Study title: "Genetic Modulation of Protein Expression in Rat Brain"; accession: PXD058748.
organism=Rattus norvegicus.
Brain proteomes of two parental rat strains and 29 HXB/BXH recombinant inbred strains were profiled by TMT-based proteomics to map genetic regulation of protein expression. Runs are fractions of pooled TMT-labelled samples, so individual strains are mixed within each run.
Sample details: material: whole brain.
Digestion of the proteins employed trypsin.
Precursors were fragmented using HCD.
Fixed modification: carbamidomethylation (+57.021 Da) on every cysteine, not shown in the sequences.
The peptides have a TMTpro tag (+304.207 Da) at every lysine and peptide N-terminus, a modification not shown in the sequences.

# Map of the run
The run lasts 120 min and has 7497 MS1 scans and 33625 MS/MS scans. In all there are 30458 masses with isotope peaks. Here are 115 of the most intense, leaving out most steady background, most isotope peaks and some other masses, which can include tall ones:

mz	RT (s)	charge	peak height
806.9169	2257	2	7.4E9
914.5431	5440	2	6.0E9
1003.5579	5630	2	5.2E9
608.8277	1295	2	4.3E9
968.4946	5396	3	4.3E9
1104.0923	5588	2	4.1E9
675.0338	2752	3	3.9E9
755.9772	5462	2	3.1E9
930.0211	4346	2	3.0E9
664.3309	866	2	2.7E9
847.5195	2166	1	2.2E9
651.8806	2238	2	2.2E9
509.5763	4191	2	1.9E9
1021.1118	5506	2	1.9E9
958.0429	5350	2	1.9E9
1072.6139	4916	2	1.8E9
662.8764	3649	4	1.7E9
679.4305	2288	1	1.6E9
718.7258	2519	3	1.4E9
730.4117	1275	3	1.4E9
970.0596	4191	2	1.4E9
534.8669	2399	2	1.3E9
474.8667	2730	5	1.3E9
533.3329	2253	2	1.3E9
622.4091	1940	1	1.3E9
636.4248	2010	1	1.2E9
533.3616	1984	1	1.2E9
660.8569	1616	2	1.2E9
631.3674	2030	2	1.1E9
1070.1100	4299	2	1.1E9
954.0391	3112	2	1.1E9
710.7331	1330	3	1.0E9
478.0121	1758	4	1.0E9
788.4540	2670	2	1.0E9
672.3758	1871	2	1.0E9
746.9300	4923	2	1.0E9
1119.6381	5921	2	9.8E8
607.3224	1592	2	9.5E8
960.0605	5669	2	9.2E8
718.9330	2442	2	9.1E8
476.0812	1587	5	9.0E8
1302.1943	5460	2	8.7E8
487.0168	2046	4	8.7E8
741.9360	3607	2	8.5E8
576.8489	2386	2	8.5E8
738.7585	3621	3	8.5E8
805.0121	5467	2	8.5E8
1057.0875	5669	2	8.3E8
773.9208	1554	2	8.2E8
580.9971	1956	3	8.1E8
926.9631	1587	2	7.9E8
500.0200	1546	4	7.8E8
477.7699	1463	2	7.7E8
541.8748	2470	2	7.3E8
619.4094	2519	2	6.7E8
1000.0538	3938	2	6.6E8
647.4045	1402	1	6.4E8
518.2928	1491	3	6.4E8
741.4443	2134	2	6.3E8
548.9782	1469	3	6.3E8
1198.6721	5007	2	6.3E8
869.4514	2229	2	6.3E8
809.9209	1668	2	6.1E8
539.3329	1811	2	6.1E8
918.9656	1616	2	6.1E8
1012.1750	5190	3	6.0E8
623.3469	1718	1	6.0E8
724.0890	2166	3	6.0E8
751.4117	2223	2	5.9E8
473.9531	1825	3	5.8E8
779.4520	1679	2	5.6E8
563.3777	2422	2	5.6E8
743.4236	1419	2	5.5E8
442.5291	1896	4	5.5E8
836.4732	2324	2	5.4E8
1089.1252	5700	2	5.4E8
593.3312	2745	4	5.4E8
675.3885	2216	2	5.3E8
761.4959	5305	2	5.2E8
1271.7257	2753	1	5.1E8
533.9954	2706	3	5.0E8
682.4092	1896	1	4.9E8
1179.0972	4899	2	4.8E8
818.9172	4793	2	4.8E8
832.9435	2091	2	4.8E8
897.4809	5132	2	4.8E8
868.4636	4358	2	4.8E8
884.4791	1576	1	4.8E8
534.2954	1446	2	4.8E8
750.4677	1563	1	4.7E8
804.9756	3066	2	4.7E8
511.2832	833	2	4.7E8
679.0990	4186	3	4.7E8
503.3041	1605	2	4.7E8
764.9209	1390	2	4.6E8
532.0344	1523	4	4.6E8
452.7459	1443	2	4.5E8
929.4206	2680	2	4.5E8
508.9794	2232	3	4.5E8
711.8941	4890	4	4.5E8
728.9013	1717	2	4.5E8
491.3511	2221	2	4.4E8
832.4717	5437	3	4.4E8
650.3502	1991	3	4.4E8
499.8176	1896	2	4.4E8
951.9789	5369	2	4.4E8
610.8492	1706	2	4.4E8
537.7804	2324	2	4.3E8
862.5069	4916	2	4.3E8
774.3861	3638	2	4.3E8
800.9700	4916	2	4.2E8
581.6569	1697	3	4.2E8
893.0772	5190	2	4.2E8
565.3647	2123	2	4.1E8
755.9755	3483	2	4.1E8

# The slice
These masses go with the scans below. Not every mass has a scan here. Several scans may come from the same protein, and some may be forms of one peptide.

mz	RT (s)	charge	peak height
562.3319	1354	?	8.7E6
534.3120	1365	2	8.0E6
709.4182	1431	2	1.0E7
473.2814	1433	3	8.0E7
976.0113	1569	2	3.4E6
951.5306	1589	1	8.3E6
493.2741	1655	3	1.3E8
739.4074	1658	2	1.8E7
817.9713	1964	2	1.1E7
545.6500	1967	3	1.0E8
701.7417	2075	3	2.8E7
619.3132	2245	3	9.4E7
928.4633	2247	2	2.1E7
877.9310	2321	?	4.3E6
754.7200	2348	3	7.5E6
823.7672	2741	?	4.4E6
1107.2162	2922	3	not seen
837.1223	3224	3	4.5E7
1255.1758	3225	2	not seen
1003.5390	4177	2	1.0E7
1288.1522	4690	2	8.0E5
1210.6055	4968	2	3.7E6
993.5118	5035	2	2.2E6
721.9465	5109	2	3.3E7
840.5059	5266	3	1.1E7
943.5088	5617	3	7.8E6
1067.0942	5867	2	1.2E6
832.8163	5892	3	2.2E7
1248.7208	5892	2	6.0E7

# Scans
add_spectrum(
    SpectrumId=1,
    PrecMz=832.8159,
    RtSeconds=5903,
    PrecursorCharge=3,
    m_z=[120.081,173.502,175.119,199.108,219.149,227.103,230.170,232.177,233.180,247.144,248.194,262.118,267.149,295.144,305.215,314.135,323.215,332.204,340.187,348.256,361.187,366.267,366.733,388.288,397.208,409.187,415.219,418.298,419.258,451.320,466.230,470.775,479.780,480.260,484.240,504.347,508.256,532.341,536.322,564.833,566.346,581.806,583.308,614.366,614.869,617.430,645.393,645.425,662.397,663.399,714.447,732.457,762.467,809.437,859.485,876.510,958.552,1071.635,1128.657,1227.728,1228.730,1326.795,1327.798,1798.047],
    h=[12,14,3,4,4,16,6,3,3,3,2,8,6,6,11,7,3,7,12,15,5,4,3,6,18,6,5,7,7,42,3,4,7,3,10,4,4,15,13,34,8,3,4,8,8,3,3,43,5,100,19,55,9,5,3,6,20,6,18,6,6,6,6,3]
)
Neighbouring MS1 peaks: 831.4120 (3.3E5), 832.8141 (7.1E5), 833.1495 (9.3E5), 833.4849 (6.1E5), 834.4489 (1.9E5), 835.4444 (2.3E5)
Peak assignments:
ion	m/z
y1	451.32
y2	566.35
y3	663.40
y3^2	332.20
y4	762.47
y5	876.51
b1	419.26
b2	532.34
b3	645.43
b4	732.46
b6	958.55
b7	1071.64
b8	1128.66
b9	1227.73
b10	1326.80
y3-18	645.39
y5-17	859.49
b4-18	714.45
a2	504.35
a3	617.43
int. PE-28	199.11
int. VF-28	219.15
int. PE	227.10
int. VF	247.14
int. FN	262.12
int. FF-28	267.15
int. FF	295.14
int. SPE	314.14
int. PEL	340.19
int. FNV	361.19
int. PELG	397.21
int. FFN	409.19
int. VFFN	508.26
immonium F	120.08
tag ion	305.22
b9 iso1	1228.73
b10 iso1	1327.80
What it could be: {"NLISPELGVVFFNVPDK": "very strong, 99%"}
From: Microtubule-associated protein 1A (Map1a, P34926)

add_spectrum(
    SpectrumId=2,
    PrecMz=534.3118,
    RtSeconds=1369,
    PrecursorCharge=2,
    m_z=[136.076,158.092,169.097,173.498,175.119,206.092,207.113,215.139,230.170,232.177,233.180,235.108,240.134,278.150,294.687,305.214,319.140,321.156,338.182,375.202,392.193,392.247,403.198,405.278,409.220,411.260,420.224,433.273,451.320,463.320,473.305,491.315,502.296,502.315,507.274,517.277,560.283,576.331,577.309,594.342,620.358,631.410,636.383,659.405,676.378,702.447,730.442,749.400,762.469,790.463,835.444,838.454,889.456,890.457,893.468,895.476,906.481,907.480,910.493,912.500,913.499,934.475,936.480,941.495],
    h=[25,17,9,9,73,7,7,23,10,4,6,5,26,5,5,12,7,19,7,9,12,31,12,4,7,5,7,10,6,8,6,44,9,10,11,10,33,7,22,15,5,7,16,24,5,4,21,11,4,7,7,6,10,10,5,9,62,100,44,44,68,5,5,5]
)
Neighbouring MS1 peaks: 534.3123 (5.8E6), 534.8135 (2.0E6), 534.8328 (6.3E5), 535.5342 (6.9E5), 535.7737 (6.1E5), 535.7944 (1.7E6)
Peak assignments:
ion	m/z
y1	175.12
y2	338.18
y3	409.22
y5	577.31
y6	676.38
b1	392.25
b2	491.32
b4	659.41
b5	730.44
y1-17	158.09
y2-17	321.16
y3-17	392.19
y5-17	560.28
b2-18	473.31
a2	463.32
a4	631.41
a5	702.45
int. PAA	240.13
int. PAAY	403.20
immonium Y	136.08
tag ion	305.21
What it could be: {"SVPAAYR": "very strong, 99%"}
From: Cation-dependent mannose-6-phosphate receptor (M6pr, Q6AY20)

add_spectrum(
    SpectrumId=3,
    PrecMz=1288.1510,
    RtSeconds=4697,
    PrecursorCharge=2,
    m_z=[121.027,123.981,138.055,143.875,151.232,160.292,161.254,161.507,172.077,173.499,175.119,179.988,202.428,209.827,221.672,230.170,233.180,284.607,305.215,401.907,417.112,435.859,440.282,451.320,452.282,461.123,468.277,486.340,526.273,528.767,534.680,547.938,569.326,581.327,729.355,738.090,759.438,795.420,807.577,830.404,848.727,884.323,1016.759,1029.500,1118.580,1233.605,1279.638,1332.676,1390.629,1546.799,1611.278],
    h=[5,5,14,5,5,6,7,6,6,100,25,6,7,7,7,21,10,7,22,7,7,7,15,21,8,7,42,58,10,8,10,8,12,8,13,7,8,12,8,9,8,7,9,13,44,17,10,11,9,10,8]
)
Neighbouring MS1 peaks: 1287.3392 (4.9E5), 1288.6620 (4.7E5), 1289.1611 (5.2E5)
Peak assignments:
ion	m/z
y1	175.12
y4	486.34
y7	759.44
y11	1118.58
y12	1233.61
y13	1332.68
y15	1546.80
b1	468.28
b2	569.33
b3	729.36
b4	830.40
b6	1029.50
a1	440.28
parent-17^2	1279.64
tag ion	305.22
What it could be: {"YTCTAQTIVDNSSASADLVVR": "very strong, 99%"}
From: Contactin-1 (Cntn1, Q63198)

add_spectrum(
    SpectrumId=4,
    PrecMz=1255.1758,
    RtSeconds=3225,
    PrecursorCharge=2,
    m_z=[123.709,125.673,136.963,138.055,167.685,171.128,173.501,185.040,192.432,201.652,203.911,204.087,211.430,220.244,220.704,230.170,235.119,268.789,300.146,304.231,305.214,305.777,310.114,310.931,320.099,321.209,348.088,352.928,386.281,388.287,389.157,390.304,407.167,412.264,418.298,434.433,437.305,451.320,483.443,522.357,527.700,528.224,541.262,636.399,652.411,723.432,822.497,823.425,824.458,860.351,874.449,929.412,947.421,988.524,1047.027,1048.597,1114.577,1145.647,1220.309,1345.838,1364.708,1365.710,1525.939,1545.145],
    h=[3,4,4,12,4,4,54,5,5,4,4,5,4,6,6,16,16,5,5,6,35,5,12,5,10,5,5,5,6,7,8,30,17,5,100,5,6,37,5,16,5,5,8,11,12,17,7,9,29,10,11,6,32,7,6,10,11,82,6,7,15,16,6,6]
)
Peak assignments:
ion	m/z
y1	451.32
y2	522.36
y3	636.40
y4	723.43
y5	822.50
y7	1048.60
y8	1145.65
b1	418.30
b3	652.41
b5	824.46
b10	1364.71
a1	390.30
int. PH	235.12
int. HGD	310.11
int. PHGD	407.17
int. PQSLD	541.26
tag ion	305.21
b10 iso1	1365.71
What it could be: {"IPHGDPQSLDPPEVSNAK": "very strong, 99%"}
From: A-type potassium channel modulatory protein DPP6 (Dpp6, P46101)

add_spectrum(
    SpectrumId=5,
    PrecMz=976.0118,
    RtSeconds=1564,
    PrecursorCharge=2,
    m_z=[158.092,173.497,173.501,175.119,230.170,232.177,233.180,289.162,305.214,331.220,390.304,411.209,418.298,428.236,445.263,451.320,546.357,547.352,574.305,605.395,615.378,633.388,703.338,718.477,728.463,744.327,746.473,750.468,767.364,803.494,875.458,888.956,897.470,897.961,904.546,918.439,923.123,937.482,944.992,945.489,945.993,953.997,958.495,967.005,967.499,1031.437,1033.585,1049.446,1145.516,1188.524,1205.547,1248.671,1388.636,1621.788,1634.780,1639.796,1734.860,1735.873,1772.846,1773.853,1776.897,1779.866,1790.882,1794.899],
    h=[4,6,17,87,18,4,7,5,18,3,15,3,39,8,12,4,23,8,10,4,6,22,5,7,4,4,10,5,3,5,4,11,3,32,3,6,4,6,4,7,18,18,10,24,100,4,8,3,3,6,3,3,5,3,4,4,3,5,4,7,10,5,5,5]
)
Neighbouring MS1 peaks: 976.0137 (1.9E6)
Peak assignments:
ion	m/z
y1	175.12
y2	331.22
y3	445.26
y4	574.31
y7	918.44
y10	1205.55
y13^2	767.36
b1	418.30
b2	546.36
b3	633.39
b4	746.47
b5	803.49
b6	904.55
b7	1033.59
b9	1248.67
b13	1776.90
b13^2	888.96
y1-17	158.09
y3-17	428.24
y10-17	1188.52
y12-17	1388.64
b3-18	615.38
b4-18	728.46
a1	390.30
a3	605.40
a4	718.48
parent-18^2	967.01
parent-17^2	967.50
tag ion	305.21
What it could be: {"LQSIGTENTEENRR": "very strong, 99%"}
From: Fructose-bisphosphate aldolase A (Aldoa, P05065)

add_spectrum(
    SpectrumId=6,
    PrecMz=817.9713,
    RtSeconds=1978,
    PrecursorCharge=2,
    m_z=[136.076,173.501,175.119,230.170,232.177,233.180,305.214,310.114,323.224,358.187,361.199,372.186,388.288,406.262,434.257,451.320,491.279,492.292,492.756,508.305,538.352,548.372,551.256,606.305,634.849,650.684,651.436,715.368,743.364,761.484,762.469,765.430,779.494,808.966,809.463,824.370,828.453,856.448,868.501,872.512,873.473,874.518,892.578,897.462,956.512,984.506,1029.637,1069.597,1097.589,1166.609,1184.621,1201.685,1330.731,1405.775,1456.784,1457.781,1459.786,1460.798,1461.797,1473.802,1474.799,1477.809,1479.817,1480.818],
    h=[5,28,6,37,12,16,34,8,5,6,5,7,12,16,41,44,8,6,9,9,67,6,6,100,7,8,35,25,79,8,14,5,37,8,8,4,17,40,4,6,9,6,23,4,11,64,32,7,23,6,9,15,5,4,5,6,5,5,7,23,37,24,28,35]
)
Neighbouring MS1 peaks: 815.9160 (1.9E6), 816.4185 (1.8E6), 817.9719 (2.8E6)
Peak assignments:
ion	m/z
y1	451.32
y2	538.35
y3	651.44
y4	779.49
y5	892.58
y6	1029.64
y8	1201.69
b1	434.26
b2	491.28
b3	606.31
b4	743.36
b4^2	372.19
b5	856.45
b6	984.51
b6^2	492.76
b7	1097.59
b8	1184.62
y4-18	761.48
y4-17	762.47
b8-18	1166.61
a1	406.26
a4	715.37
a5	828.45
a6	956.51
a7	1069.60
parent-18^2	808.97
parent-17^2	809.46
int. GDH	310.11
int. HLQI	492.29
tag ion	305.21
What it could be: {"EGDHLQISK": "very strong, 99%"}
From: Palmitoyl-protein thioesterase 1 (Ppt1, P45479)

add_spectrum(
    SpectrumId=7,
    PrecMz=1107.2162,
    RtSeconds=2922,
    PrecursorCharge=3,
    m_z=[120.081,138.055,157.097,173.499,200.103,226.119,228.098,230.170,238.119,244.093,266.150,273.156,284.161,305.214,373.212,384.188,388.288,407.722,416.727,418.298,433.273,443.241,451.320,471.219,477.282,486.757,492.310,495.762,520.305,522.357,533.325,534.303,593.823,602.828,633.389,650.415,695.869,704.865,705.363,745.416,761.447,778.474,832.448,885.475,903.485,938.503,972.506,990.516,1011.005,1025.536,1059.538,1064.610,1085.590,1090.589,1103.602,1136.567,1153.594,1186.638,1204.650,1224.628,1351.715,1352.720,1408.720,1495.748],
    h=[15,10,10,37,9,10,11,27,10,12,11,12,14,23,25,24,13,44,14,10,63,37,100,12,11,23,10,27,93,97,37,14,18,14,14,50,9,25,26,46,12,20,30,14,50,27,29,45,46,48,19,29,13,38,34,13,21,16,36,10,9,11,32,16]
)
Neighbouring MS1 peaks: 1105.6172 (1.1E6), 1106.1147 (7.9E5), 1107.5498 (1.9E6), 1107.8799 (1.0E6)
Peak assignments:
ion	m/z
y1	451.32
y2	522.36
y3	650.42
y4	778.47
y5	938.50
y6	1025.54
y7	1153.59
y8	1224.63
y10^2	704.87
y11	1495.75
b1	433.27
b2	520.31
b4	745.42
b5	832.45
b6	903.49
b7	990.52
b8	1103.60
b9	1204.65
b10	1351.72
y3-17	633.39
y4-17	761.45
y7-17	1136.57
b6-18	885.48
b7-18	972.51
b8-18	1085.59
b9-18	1186.64
a2	492.31
int. AQ	200.10
int. PQ	226.12
int. GEG	244.09
int. PQSA	384.19
int. PQSAS	471.22
immonium F	120.08
tag ion	305.21
y10^2 iso1	705.36
b10 iso1	1352.72
What it could be: {"QSPQSASLTFGEGTESPSAQSCQQAK": "very strong, 99%"}
From: FERM, ARHGEF and pleckstrin domain-containing protein 1 (Farp1, F1LYQ8)

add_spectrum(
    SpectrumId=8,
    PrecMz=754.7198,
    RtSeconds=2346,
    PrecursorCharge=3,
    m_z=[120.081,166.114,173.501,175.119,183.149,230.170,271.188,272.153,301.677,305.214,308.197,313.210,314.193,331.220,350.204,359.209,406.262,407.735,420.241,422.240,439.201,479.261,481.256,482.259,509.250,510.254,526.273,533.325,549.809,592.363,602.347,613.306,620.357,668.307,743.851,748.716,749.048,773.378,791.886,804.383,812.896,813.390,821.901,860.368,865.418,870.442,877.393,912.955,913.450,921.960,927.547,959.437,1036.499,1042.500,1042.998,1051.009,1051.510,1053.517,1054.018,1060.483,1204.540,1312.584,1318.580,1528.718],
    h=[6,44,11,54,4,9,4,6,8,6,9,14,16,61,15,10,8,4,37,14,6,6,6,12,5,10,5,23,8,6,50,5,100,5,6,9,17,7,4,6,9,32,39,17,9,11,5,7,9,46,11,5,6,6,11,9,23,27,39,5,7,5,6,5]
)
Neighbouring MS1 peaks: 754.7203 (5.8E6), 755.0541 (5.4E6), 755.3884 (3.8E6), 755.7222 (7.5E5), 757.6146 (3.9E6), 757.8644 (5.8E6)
Peak assignments:
ion	m/z
y1	175.12
y2	331.22
y2^2	166.11
y4^2	272.15
y7	877.39
y7^2	439.20
y12^2	668.31
y14^2	773.38
y15^2	821.90
y16^2	865.42
y17^2	921.96
b1	420.24
b2	533.33
b3	620.36
b6	927.55
y2-18	313.21
y2-17	314.19
y4-17	526.27
y5-17	613.31
y7-17	860.37
y8-17	959.44
y9-17	1060.48
y11-17	1204.54
y12-17	1318.58
y14-17	1528.72
y15-18^2	812.90
y15-17^2	813.39
y17-18^2	912.96
y17-17^2	913.45
b3-18	602.35
a3	592.36
parent-18^3	748.72
parent-17^3	749.05
int. PPL	308.20
int. PPLN	422.24
int. PPLNG	479.26
tag ion	305.21
What it could be: {"DLSPPLNGSTVSCSPDRR": "very strong, 99%"}
From: Microtubule-associated protein 1A (Map1a, P34926)

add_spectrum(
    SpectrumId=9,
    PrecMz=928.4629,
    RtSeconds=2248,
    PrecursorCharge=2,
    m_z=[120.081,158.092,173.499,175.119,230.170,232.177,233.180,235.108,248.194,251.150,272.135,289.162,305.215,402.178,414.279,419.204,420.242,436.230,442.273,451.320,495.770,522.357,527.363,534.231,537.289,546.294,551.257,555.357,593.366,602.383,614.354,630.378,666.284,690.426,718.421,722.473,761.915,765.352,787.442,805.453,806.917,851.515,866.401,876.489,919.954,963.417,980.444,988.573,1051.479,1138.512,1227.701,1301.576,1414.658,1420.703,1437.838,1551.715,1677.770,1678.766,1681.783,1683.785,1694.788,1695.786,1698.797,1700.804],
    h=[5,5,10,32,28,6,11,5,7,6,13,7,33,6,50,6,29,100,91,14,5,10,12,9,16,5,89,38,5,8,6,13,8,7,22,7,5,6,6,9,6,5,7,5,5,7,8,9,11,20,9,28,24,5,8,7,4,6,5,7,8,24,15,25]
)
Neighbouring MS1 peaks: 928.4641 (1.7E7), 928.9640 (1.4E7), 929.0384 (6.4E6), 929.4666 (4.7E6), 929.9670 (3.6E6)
Peak assignments:
ion	m/z
y1	175.12
y2	289.16
y3	436.23
y4	551.26
y5	666.28
y6	765.35
y7	866.40
y8	980.44
y9	1051.48
y10	1138.51
y11	1301.58
y12	1414.66
b1	442.27
b2	555.36
b3	718.42
b4	805.45
b5	876.49
b6^2	495.77
b7^2	546.29
b10	1420.70
y1-17	158.09
y2-17	272.14
y3-17	419.20
y4-17	534.23
y8-17	963.42
b4-18	787.44
b7-18^2	537.29
a1	414.28
a2	527.36
a3	690.43
parent-17^2	919.95
immonium F	120.08
tag ion	305.22
What it could be: {"HLYSANTVDDFNR": "very strong, 99%"}
From: A-type potassium channel modulatory protein DPP6 (Dpp6, P46101)

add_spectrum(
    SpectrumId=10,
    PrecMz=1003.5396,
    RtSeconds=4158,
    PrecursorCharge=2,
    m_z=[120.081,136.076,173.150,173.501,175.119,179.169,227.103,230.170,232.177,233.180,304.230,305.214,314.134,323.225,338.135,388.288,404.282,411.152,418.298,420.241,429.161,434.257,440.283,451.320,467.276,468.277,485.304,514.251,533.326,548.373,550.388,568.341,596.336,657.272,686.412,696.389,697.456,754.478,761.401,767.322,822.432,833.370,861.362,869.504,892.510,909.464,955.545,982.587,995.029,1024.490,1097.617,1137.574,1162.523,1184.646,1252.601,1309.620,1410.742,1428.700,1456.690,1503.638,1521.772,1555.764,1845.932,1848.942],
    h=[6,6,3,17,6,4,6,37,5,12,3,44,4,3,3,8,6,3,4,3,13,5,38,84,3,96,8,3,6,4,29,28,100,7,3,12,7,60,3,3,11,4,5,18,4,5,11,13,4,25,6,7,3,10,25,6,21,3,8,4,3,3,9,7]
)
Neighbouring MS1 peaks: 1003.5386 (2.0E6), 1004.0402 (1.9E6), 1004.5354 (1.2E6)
Peak assignments:
ion	m/z
y1	451.32
y2	550.39
y3	697.46
y4	754.48
y5	869.50
y6	982.59
y7	1097.62
y8	1184.65
y10	1410.74
b1	468.28
b2	596.34
b4	822.43
b5	909.46
b6	1024.49
b7	1137.57
b8	1252.60
b9	1309.62
b10	1456.69
b11	1555.76
y11-17	1521.77
a1	440.28
a2	568.34
a10	1428.70
parent-17^2	995.03
int. PE	227.10
int. PES	314.13
int. PESD	429.16
int. PESDID	657.27
immonium F	120.08
immonium Y	136.08
tag ion	305.21
What it could be: {"YQPESDIDGFVK": "very strong, 99%"}
From: Solute carrier family 7, member 14 (Slc7a14, D3ZSU3)

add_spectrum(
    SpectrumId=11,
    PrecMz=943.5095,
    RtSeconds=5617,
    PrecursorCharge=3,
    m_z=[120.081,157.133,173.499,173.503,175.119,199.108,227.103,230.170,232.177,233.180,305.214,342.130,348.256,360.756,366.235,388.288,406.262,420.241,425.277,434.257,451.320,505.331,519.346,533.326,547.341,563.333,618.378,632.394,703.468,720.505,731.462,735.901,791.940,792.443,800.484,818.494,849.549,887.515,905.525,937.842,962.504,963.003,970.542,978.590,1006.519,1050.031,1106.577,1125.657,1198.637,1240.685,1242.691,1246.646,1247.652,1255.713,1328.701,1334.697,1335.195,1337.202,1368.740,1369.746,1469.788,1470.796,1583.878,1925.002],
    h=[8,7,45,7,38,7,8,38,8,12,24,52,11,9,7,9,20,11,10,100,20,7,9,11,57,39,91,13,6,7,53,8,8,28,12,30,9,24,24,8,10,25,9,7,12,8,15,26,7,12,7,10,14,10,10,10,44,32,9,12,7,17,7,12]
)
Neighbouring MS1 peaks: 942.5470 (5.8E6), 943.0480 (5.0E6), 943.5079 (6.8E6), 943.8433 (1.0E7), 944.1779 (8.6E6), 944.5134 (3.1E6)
Peak assignments:
ion	m/z
y1	175.12
y3	720.51
y3^2	360.76
y4	849.55
y4^2	425.28
y5	978.59
y6	1125.66
y6^2	563.33
y7	1240.69
y8	1368.74
y9	1469.79
y10^2	791.94
y13^2	962.50
b1	434.26
b2	547.34
b3	618.38
b4	731.46
b5	818.49
b6	905.53
b9	1246.65
b5-18	800.48
b6-18	887.52
a1	406.26
a2	519.35
a4	703.47
parent-17^3	937.84
int. PE-28	199.11
int. PE	227.10
int. PED	342.13
immonium F	120.08
tag ion	305.21
b9 iso1	1247.65
y8 iso1	1369.75
What it could be: {"ELALSSPEDLTQDFEELKR": "very strong, 99%"}
From: Microtubule-associated protein 1A (Map1a, P34926)

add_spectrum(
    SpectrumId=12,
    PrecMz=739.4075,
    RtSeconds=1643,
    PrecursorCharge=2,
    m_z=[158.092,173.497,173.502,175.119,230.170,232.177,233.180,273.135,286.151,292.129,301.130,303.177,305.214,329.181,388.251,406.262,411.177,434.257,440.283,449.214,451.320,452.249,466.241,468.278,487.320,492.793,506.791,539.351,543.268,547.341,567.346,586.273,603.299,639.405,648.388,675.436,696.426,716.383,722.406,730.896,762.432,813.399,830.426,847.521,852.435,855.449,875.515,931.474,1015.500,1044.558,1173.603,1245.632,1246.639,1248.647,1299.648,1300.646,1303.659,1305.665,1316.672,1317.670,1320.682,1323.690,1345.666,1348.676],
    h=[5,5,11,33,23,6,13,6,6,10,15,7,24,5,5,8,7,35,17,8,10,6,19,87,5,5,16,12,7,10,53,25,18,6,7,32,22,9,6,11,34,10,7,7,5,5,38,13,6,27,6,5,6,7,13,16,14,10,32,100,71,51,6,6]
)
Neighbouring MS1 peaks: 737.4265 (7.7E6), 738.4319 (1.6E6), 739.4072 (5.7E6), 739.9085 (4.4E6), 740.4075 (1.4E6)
Peak assignments:
ion	m/z
y1	175.12
y2	303.18
y3	466.24
y4	603.30
y5	716.38
y6	830.43
y7	931.47
y8	1044.56
b1	434.26
b2	547.34
b3	648.39
b4	762.43
b5	875.52
b6^2	506.79
y1-17	158.09
y2-17	286.15
y3-17	449.21
y4-17	586.27
y6-17	813.40
a1	406.26
a5	847.52
parent-17^2	730.90
int. ITN	329.18
tag ion	305.21
What it could be: {"EITNIHYQR": "very strong, 99%"}
From: Contactin-1 (Cntn1, Q63198)

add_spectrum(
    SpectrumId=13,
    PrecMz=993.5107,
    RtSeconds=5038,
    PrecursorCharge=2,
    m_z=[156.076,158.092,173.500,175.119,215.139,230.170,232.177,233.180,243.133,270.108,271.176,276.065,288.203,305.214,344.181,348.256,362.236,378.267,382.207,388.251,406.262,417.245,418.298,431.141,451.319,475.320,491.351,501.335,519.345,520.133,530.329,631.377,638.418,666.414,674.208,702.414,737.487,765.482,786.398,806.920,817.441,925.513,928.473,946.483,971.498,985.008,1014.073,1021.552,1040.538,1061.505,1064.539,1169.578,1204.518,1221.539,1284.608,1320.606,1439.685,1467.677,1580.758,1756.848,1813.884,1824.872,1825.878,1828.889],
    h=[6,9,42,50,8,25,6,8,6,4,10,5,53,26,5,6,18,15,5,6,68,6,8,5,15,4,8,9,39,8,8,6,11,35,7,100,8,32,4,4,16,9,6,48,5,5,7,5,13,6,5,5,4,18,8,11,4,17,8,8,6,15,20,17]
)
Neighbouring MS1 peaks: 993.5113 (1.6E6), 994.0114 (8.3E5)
Peak assignments:
ion	m/z
y1	175.12
y2	288.20
y3	417.25
y4	530.33
y5	631.38
y6	702.41
y7	817.44
y8	946.48
y9	1061.51
y10	1221.54
y11	1320.61
y12	1467.68
y13	1580.76
b1	406.26
b2	519.35
b3	666.41
b4	765.48
b5	925.51
b6	1040.54
b7	1169.58
b8	1284.61
y1-17	158.09
y2-17	271.18
y8-18	928.47
y10-17	1204.52
b2-18	501.34
a1	378.27
a2	491.35
a3	638.42
a4	737.49
int. TL	215.14
int. LE	243.13
int. CD	276.07
int. TLE	344.18
int. DEDA	431.14
int. CDED	520.13
tag ion	305.21
What it could be: {"TIFVCDEDATLELR": "very strong, 99%"}
From: Glucosamine-6-phosphate isomerase (Gnpda2, F7FL82)

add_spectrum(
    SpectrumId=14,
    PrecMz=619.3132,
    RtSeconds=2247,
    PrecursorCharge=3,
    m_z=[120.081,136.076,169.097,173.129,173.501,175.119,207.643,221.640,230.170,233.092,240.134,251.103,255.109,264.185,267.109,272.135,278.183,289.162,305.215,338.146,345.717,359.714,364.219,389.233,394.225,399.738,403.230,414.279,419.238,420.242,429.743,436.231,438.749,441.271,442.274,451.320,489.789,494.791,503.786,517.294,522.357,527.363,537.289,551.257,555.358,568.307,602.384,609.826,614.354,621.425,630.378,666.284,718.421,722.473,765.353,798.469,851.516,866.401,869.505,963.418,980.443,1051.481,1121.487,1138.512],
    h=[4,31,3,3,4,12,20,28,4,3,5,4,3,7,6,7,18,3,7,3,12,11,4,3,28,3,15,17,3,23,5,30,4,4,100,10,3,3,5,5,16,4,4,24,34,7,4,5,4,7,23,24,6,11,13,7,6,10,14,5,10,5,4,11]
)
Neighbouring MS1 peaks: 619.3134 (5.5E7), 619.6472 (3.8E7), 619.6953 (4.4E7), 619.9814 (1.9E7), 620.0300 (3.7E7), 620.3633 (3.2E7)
Same neutral mass as scan 9, in a different charge state and at about the same time. The peaks in common include scan 9's y3, y4, y5, y6, y7, y8, y9 and y10.
Peak assignments:
ion	m/z
y1	175.12
y2	289.16
y3	436.23
y4	551.26
y5	666.28
y6	765.35
y7	866.40
y8	980.44
y9	1051.48
y10	1138.51
b1	442.27
b1^2	221.64
b2	555.36
b2^2	278.18
b3	718.42
b3^2	359.71
b4^2	403.23
b5^2	438.75
y2-17	272.14
y8-17	963.42
y10-17	1121.49
b4-18^2	394.23
b5-18^2	429.74
b7-18^2	537.29
a1	414.28
a2	527.36
int. YS-18	233.09
int. YS	251.10
immonium F	120.08
immonium Y	136.08
tag ion	305.22
What it could be: {"HLYSANTVDDFNR": "very strong, 99%"}
From: A-type potassium channel modulatory protein DPP6 (Dpp6, P46101)

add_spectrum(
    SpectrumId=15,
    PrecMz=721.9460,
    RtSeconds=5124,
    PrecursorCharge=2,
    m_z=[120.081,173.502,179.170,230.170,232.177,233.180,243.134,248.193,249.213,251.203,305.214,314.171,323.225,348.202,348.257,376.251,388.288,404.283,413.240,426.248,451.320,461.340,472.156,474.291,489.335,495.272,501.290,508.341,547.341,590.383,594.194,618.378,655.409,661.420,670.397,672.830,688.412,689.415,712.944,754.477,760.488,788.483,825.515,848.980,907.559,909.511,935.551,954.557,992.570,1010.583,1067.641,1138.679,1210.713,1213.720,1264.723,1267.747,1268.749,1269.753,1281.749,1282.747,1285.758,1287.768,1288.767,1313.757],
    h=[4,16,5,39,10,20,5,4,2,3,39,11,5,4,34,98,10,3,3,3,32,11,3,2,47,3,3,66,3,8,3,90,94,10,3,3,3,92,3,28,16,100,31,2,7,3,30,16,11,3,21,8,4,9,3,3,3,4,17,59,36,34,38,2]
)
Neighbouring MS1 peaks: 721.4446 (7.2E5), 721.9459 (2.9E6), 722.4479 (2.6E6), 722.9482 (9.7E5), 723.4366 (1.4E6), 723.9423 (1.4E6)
Peak assignments:
ion	m/z
y1	451.32
y2	508.34
y3	655.41
y4	754.48
y5	825.52
y6	954.56
y7	1067.64
b1	376.25
b2	489.34
b3	618.38
b4	689.42
b5	788.48
b6	935.55
b7	992.57
a1	348.26
a2	461.34
a3	590.38
a4	661.42
a5	760.49
a6	907.56
parent-18^2	712.94
int. LE	243.13
int. LEA	314.17
int. LEAV	413.24
immonium F	120.08
tag ion	305.21
What it could be: {"ALEAVFGK": "very strong, 99%"}
From: RNA-binding motif protein, X chromosome (Rbmx, Q4V898) (or a close relative)

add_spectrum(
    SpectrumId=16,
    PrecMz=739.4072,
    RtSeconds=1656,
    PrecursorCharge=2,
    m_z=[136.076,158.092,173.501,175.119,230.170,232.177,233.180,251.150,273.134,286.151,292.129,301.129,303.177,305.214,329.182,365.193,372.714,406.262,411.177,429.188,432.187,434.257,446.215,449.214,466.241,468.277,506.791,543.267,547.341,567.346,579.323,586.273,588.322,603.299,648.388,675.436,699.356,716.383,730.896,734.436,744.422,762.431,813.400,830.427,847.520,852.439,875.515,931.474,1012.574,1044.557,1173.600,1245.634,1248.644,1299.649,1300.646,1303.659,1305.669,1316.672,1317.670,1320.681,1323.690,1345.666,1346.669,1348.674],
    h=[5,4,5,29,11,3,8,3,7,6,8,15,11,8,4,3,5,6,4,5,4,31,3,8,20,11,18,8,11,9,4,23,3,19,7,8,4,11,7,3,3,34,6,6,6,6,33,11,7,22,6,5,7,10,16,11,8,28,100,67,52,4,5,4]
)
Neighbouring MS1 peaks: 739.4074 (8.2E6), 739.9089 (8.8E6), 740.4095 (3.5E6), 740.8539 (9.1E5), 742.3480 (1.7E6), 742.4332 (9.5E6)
The same precursor as scan 12 and at about the same time. Recurring here: that scan's y1, y2, y3, y4, y5, y6, y7 and y8.
Peak assignments:
ion	m/z
y1	175.12
y2	303.18
y3	466.24
y4	603.30
y5	716.38
y6	830.43
y7	931.47
y8	1044.56
b1	434.26
b2	547.34
b3	648.39
b4	762.43
b5	875.52
b6	1012.57
b6^2	506.79
b7^2	588.32
y1-17	158.09
y2-17	286.15
y3-17	449.21
y4-17	586.27
y5-17	699.36
y6-17	813.40
b4-18	744.42
b7-18^2	579.32
a1	406.26
a4	734.44
a5	847.52
parent-17^2	730.90
int. IH	251.15
int. HY-28	273.13
int. YQ	292.13
int. HY	301.13
int. ITN	329.18
int. NIH	365.19
int. HYQ	429.19
immonium Y	136.08
tag ion	305.21
What it could be: {"EITNIHYQR": "very strong, 99%"}
From: Contactin-1 (Cntn1, Q63198)

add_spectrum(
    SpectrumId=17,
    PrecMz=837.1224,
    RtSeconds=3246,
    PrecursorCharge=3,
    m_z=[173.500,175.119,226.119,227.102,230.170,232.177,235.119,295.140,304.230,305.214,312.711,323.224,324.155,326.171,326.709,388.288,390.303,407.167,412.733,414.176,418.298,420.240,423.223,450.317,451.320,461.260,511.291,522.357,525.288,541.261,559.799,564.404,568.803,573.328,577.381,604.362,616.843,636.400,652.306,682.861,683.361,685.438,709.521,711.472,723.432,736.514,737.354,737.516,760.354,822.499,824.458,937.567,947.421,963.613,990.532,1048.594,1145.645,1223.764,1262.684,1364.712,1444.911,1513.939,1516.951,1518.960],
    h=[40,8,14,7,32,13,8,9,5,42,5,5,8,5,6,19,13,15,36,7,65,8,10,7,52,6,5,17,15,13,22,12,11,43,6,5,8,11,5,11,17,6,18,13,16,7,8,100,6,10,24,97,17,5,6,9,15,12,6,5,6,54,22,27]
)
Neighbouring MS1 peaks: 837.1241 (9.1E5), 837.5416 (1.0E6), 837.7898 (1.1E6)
The same neutral mass as scan 4, at another charge and at about the same time. The peaks in common include that scan's b10, y1, y2, y3, y4, y5, y7 and y8.
Peak assignments:
ion	m/z
y1	451.32
y2	522.36
y3	636.40
y4	723.43
y5	822.50
y7	1048.59
y8	1145.65
y8^2	573.33
b1	418.30
b3^2	326.71
b5	824.46
b5^2	412.73
b6^2	461.26
b7^2	525.29
b8^2	568.80
b10	1364.71
b10^2	682.86
b8-18^2	559.80
a1	390.30
int. PPE	324.16
int. LDP	326.17
int. PHGD	407.17
int. LDPP	423.22
int. PQSLD	541.26
tag ion	305.21
b10^2 iso1	683.36
What it could be: {"IPHGDPQSLDPPEVSNAK": "very strong, 99%"}
From: A-type potassium channel modulatory protein DPP6 (Dpp6, P46101)

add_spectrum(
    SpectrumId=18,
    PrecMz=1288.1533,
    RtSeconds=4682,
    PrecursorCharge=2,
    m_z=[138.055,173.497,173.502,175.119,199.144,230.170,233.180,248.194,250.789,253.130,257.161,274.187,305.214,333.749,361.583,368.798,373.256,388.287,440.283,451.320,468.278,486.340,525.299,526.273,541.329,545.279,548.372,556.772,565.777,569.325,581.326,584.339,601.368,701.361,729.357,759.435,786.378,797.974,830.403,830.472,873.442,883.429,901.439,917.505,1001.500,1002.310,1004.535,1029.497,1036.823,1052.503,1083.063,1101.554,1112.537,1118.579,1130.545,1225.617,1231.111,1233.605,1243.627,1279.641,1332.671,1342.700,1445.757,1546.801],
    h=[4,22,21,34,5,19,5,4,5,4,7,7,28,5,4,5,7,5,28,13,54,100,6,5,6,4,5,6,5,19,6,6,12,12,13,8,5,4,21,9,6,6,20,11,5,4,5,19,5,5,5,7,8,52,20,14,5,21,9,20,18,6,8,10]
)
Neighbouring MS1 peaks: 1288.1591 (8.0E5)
Same precursor as scan 3 and at about the same time. Recurring here: that scan's b6, y1, y4, y7, y11, y12, y13 and y15.
Peak assignments:
ion	m/z
y1	175.12
y2	274.19
y3	373.26
y4	486.34
y5	601.37
y7	759.44
y8	830.47
y9	917.51
y10	1004.54
y11	1118.58
y12	1233.61
y13	1332.67
y14	1445.76
y15	1546.80
b1	468.28
b2	569.33
b3	729.36
b4	830.40
b5	901.44
b6	1029.50
b7	1130.55
b8	1243.63
b9	1342.70
y2-17	257.16
y5-17	584.34
y11-17	1101.55
b5-18	883.43
b7-18	1112.54
b8-18	1225.62
a1	440.28
a2	541.33
a3	701.36
a5	873.44
a6	1001.50
parent-17^2	1279.64
int. VV	199.14
tag ion	305.21
What it could be: {"YTCTAQTIVDNSSASADLVVR": "very strong, 99%"}
From: Contactin-1 (Cntn1, Q63198)

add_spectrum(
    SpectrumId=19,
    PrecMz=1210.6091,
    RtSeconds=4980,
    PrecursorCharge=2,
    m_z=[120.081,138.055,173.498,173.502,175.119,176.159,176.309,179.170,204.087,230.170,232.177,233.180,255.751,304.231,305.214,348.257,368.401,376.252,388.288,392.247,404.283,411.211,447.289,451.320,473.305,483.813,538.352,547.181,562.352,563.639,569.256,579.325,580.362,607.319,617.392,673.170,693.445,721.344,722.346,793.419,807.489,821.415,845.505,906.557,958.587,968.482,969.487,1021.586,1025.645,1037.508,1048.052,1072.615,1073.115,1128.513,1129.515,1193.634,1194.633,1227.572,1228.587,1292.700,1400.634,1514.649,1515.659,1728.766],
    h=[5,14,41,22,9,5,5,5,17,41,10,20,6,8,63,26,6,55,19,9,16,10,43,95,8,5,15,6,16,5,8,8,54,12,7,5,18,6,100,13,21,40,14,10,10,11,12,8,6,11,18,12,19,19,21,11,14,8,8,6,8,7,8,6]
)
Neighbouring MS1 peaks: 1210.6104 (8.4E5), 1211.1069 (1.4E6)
Peak assignments:
ion	m/z
y1	451.32
y2	580.36
y3	693.45
y4	807.49
y5	906.56
y6	1021.59
y8	1193.63
y9	1292.70
b1	376.25
b2	447.29
b3	607.32
b4	722.35
b5	821.42
b6	968.48
b7	1128.51
b8	1227.57
b11	1514.65
y2-18	562.35
a1	348.26
a3	579.33
a5	793.42
immonium F	120.08
tag ion	305.21
b6 iso1	969.49
b7 iso1	1129.52
y8 iso1	1194.63
b11 iso1	1515.66
What it could be: {"AACDVFCVGDDVNIEK": "very strong, 99%"}
From: Nitric oxide synthase 1 (Nos1, P29476)

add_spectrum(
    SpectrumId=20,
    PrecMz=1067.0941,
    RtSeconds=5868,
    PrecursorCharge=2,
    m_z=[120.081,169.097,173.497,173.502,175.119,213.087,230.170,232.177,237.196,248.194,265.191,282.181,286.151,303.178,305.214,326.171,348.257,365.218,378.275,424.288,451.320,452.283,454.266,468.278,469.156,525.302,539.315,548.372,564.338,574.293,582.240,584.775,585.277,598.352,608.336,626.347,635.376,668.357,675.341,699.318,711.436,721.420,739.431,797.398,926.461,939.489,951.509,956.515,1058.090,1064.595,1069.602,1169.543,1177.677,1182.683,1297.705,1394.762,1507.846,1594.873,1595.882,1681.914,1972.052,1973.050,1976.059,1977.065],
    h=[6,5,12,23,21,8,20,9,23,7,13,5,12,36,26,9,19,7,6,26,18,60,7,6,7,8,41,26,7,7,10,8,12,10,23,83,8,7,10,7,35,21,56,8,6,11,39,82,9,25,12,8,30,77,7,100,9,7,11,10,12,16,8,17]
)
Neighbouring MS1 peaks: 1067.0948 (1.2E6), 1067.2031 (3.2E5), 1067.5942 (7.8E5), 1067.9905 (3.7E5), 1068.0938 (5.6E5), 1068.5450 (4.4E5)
Peak assignments:
ion	m/z
y1	175.12
y2	303.18
y5	574.29
y6	675.34
y9	956.52
y10	1069.60
y11	1182.68
y12	1297.71
y13	1394.76
y14	1507.85
y15	1594.87
y16	1681.91
b1	452.28
b2	539.32
b3	626.35
b4	739.43
b6	951.51
b7	1064.60
b8	1177.68
y2-17	286.15
y9-17	939.49
b3-18	608.34
b4-18	721.42
a1	424.29
a3	598.35
a4	711.44
parent-18^2	1058.09
int. PA	169.10
int. PD	213.09
int. IPA	282.18
int. LPD	326.17
int. PALTA	454.27
int. PALTAA	525.30
immonium F	120.08
tag ion	305.21
y15 iso1	1595.88
What it could be: {"FSSLPDLIPALTAAEQR": "very strong, 99%"}
From: Protein phosphatase 4, regulatory subunit 4 (Ppp4r4, A0A8I6ADF5)

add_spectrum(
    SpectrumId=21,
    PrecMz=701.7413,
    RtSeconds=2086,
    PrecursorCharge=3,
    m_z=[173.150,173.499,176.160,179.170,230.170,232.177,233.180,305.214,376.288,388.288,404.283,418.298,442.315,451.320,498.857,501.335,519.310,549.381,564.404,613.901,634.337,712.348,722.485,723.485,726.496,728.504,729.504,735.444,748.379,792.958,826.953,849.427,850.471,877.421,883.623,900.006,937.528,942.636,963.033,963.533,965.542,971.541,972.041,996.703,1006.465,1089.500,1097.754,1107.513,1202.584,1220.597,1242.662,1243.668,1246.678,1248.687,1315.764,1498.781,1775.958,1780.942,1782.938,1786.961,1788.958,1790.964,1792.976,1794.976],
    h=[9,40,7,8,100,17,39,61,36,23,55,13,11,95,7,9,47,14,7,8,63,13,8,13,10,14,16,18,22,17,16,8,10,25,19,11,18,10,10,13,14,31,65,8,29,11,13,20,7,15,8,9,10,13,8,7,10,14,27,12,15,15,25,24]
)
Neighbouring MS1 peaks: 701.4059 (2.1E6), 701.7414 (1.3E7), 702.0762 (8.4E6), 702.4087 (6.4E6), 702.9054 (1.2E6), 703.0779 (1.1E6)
Peak assignments:
ion	m/z
y1	451.32
y2	883.62
y2^2	442.32
y3	996.70
y3^2	498.86
y4	1097.75
y4^2	549.38
y5^2	613.90
y7^2	735.44
y8^2	792.96
y9^2	850.47
b1	404.28
b2	519.31
b3	634.34
b4	748.38
b5	877.42
b6	1006.47
b7	1107.51
b8	1220.60
b9^2	826.95
b7-18	1089.50
b8-18	1202.58
a1	376.29
a5	849.43
tag ion	305.21
What it could be: {"VDDNEETIKK": "very strong, 99%"}
From: Adenylate kinase isoenzyme 1 (Ak1, P39069)

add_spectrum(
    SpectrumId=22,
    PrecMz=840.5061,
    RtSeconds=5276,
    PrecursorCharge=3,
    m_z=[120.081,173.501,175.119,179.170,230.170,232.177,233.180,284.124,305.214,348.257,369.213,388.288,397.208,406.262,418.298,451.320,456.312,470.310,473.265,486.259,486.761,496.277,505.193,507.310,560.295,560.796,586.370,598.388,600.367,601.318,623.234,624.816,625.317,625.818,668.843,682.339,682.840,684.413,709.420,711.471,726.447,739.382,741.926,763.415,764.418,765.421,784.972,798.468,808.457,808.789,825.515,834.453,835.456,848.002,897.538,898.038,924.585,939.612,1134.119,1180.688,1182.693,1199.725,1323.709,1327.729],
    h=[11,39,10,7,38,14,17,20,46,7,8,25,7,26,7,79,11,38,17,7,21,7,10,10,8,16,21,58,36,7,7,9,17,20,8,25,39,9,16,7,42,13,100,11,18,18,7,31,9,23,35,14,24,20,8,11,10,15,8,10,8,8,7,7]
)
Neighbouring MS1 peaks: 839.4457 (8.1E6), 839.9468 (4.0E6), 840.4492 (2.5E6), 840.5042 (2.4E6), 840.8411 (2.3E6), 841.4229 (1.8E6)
Peak assignments:
ion	m/z
y1	451.32
y2	598.39
y3	726.45
y4	825.52
y5	924.59
b1	406.26
b2	507.31
b3	939.61
b3^2	470.31
b5	1199.73
b5^2	600.37
b7^2	684.41
b8^2	741.93
b9^2	798.47
b10^2	848.00
b11^2	897.54
y3-17	709.42
b5-17	1182.69
int. PAD	284.12
int. PADI	397.21
int. PADIV	496.28
immonium F	120.08
tag ion	305.21
b11^2 iso1	898.04
What it could be: {"TTKPYPADIVVQFK": "very strong, 99%"}
From: Contactin-1 (Cntn1, Q63198)

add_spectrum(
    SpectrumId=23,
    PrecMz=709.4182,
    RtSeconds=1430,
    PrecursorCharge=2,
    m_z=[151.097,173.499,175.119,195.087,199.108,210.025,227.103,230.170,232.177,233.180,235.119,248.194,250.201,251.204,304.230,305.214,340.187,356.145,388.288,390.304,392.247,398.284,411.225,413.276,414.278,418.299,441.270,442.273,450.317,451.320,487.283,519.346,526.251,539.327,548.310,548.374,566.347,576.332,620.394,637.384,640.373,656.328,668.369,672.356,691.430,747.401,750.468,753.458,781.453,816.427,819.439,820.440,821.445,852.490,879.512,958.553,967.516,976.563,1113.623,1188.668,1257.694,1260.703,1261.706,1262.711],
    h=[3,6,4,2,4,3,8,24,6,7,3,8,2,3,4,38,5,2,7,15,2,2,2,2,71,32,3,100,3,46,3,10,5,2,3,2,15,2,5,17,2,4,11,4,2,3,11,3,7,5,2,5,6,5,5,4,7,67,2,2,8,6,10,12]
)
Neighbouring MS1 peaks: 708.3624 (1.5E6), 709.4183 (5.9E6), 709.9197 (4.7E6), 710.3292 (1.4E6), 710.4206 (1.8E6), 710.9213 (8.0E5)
Peak assignments:
ion	m/z
y1	451.32
y2	566.35
y3	637.38
y4	750.47
y5	879.51
y6	976.56
b1	442.27
b2	539.33
b3	668.37
b4	781.45
b5	852.49
b6	967.52
y6-18	958.55
a1	414.28
a3	640.37
a4	753.46
int. PE-28	199.11
int. PE	227.10
int. PEL	340.19
int. PELA	411.23
int. PELAD	526.25
tag ion	305.21
What it could be: {"HPELADK": "very strong, 99%"}
From: Small ribosomal subunit protein eS10 (Rps10, P63326)

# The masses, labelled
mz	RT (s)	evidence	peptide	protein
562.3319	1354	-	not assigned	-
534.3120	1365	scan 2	SVPAAYR	M6pr
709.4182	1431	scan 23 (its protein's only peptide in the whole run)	HPELADK	Rps10 (rests on one peptide)
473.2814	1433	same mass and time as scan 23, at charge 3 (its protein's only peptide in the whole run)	HPELADK	Rps10 (rests on one peptide)
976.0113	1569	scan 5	LQSIGTENTEENRR	Aldoa
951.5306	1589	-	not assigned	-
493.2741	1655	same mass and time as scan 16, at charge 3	EITNIHYQR	Cntn1
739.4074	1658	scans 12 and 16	EITNIHYQR	Cntn1
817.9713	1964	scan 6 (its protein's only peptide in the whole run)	EGDHLQISK	Ppt1 (rests on one peptide)
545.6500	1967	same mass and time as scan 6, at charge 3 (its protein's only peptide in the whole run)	EGDHLQISK	Ppt1 (rests on one peptide)
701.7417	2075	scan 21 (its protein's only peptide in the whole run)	VDDNEETIKK	Ak1 (rests on one peptide)
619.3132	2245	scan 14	HLYSANTVDDFNR	Dpp6
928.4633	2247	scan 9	HLYSANTVDDFNR	Dpp6
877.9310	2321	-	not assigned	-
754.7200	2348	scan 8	DLSPPLNGSTVSCSPDRR	Map1a
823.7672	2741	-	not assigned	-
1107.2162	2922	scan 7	QSPQSASLTFGEGTESPSAQSCQQAK	Farp1
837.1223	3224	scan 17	IPHGDPQSLDPPEVSNAK	Dpp6
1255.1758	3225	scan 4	IPHGDPQSLDPPEVSNAK	Dpp6
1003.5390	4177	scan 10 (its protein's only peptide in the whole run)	YQPESDIDGFVK	Slc7a14 (rests on one peptide)
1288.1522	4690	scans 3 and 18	YTCTAQTIVDNSSASADLVVR	Cntn1
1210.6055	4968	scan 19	AACDVFCVGDDVNIEK	Nos1
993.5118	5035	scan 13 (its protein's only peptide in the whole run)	TIFVCDEDATLELR	Gnpda2 (rests on one peptide)
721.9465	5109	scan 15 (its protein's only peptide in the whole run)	ALEAVFGK	Rbmx (or a close relative) (rests on one peptide)
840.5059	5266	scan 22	TTKPYPADIVVQFK	Cntn1
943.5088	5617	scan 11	ELALSSPEDLTQDFEELKR	Map1a
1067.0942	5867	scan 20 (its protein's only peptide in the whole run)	FSSLPDLIPALTAAEQR	Ppp4r4 (rests on one peptide)
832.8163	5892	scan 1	NLISPELGVVFFNVPDK	Map1a
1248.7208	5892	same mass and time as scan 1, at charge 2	NLISPELGVVFFNVPDK	Map1a

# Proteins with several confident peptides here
- Scans 1, 8 and 11: 3 peptides of Microtubule-associated protein 1A (Map1a, P34926). These scans cover residues 126-142, 522-540 and 2041-2058 of its 2774 residues.
- Scans 3, 12, 16, 18 and 22: 3 peptides of Contactin-1 (Cntn1, Q63198). These scans cover residues 236-249, 552-560 and 583-603 of its 1021 residues.
- Scans 4, 9, 14 and 17: 2 peptides of A-type potassium channel modulatory protein DPP6 (Dpp6, P46101). These scans cover residues 218-235 and 507-519 of its 859 residues.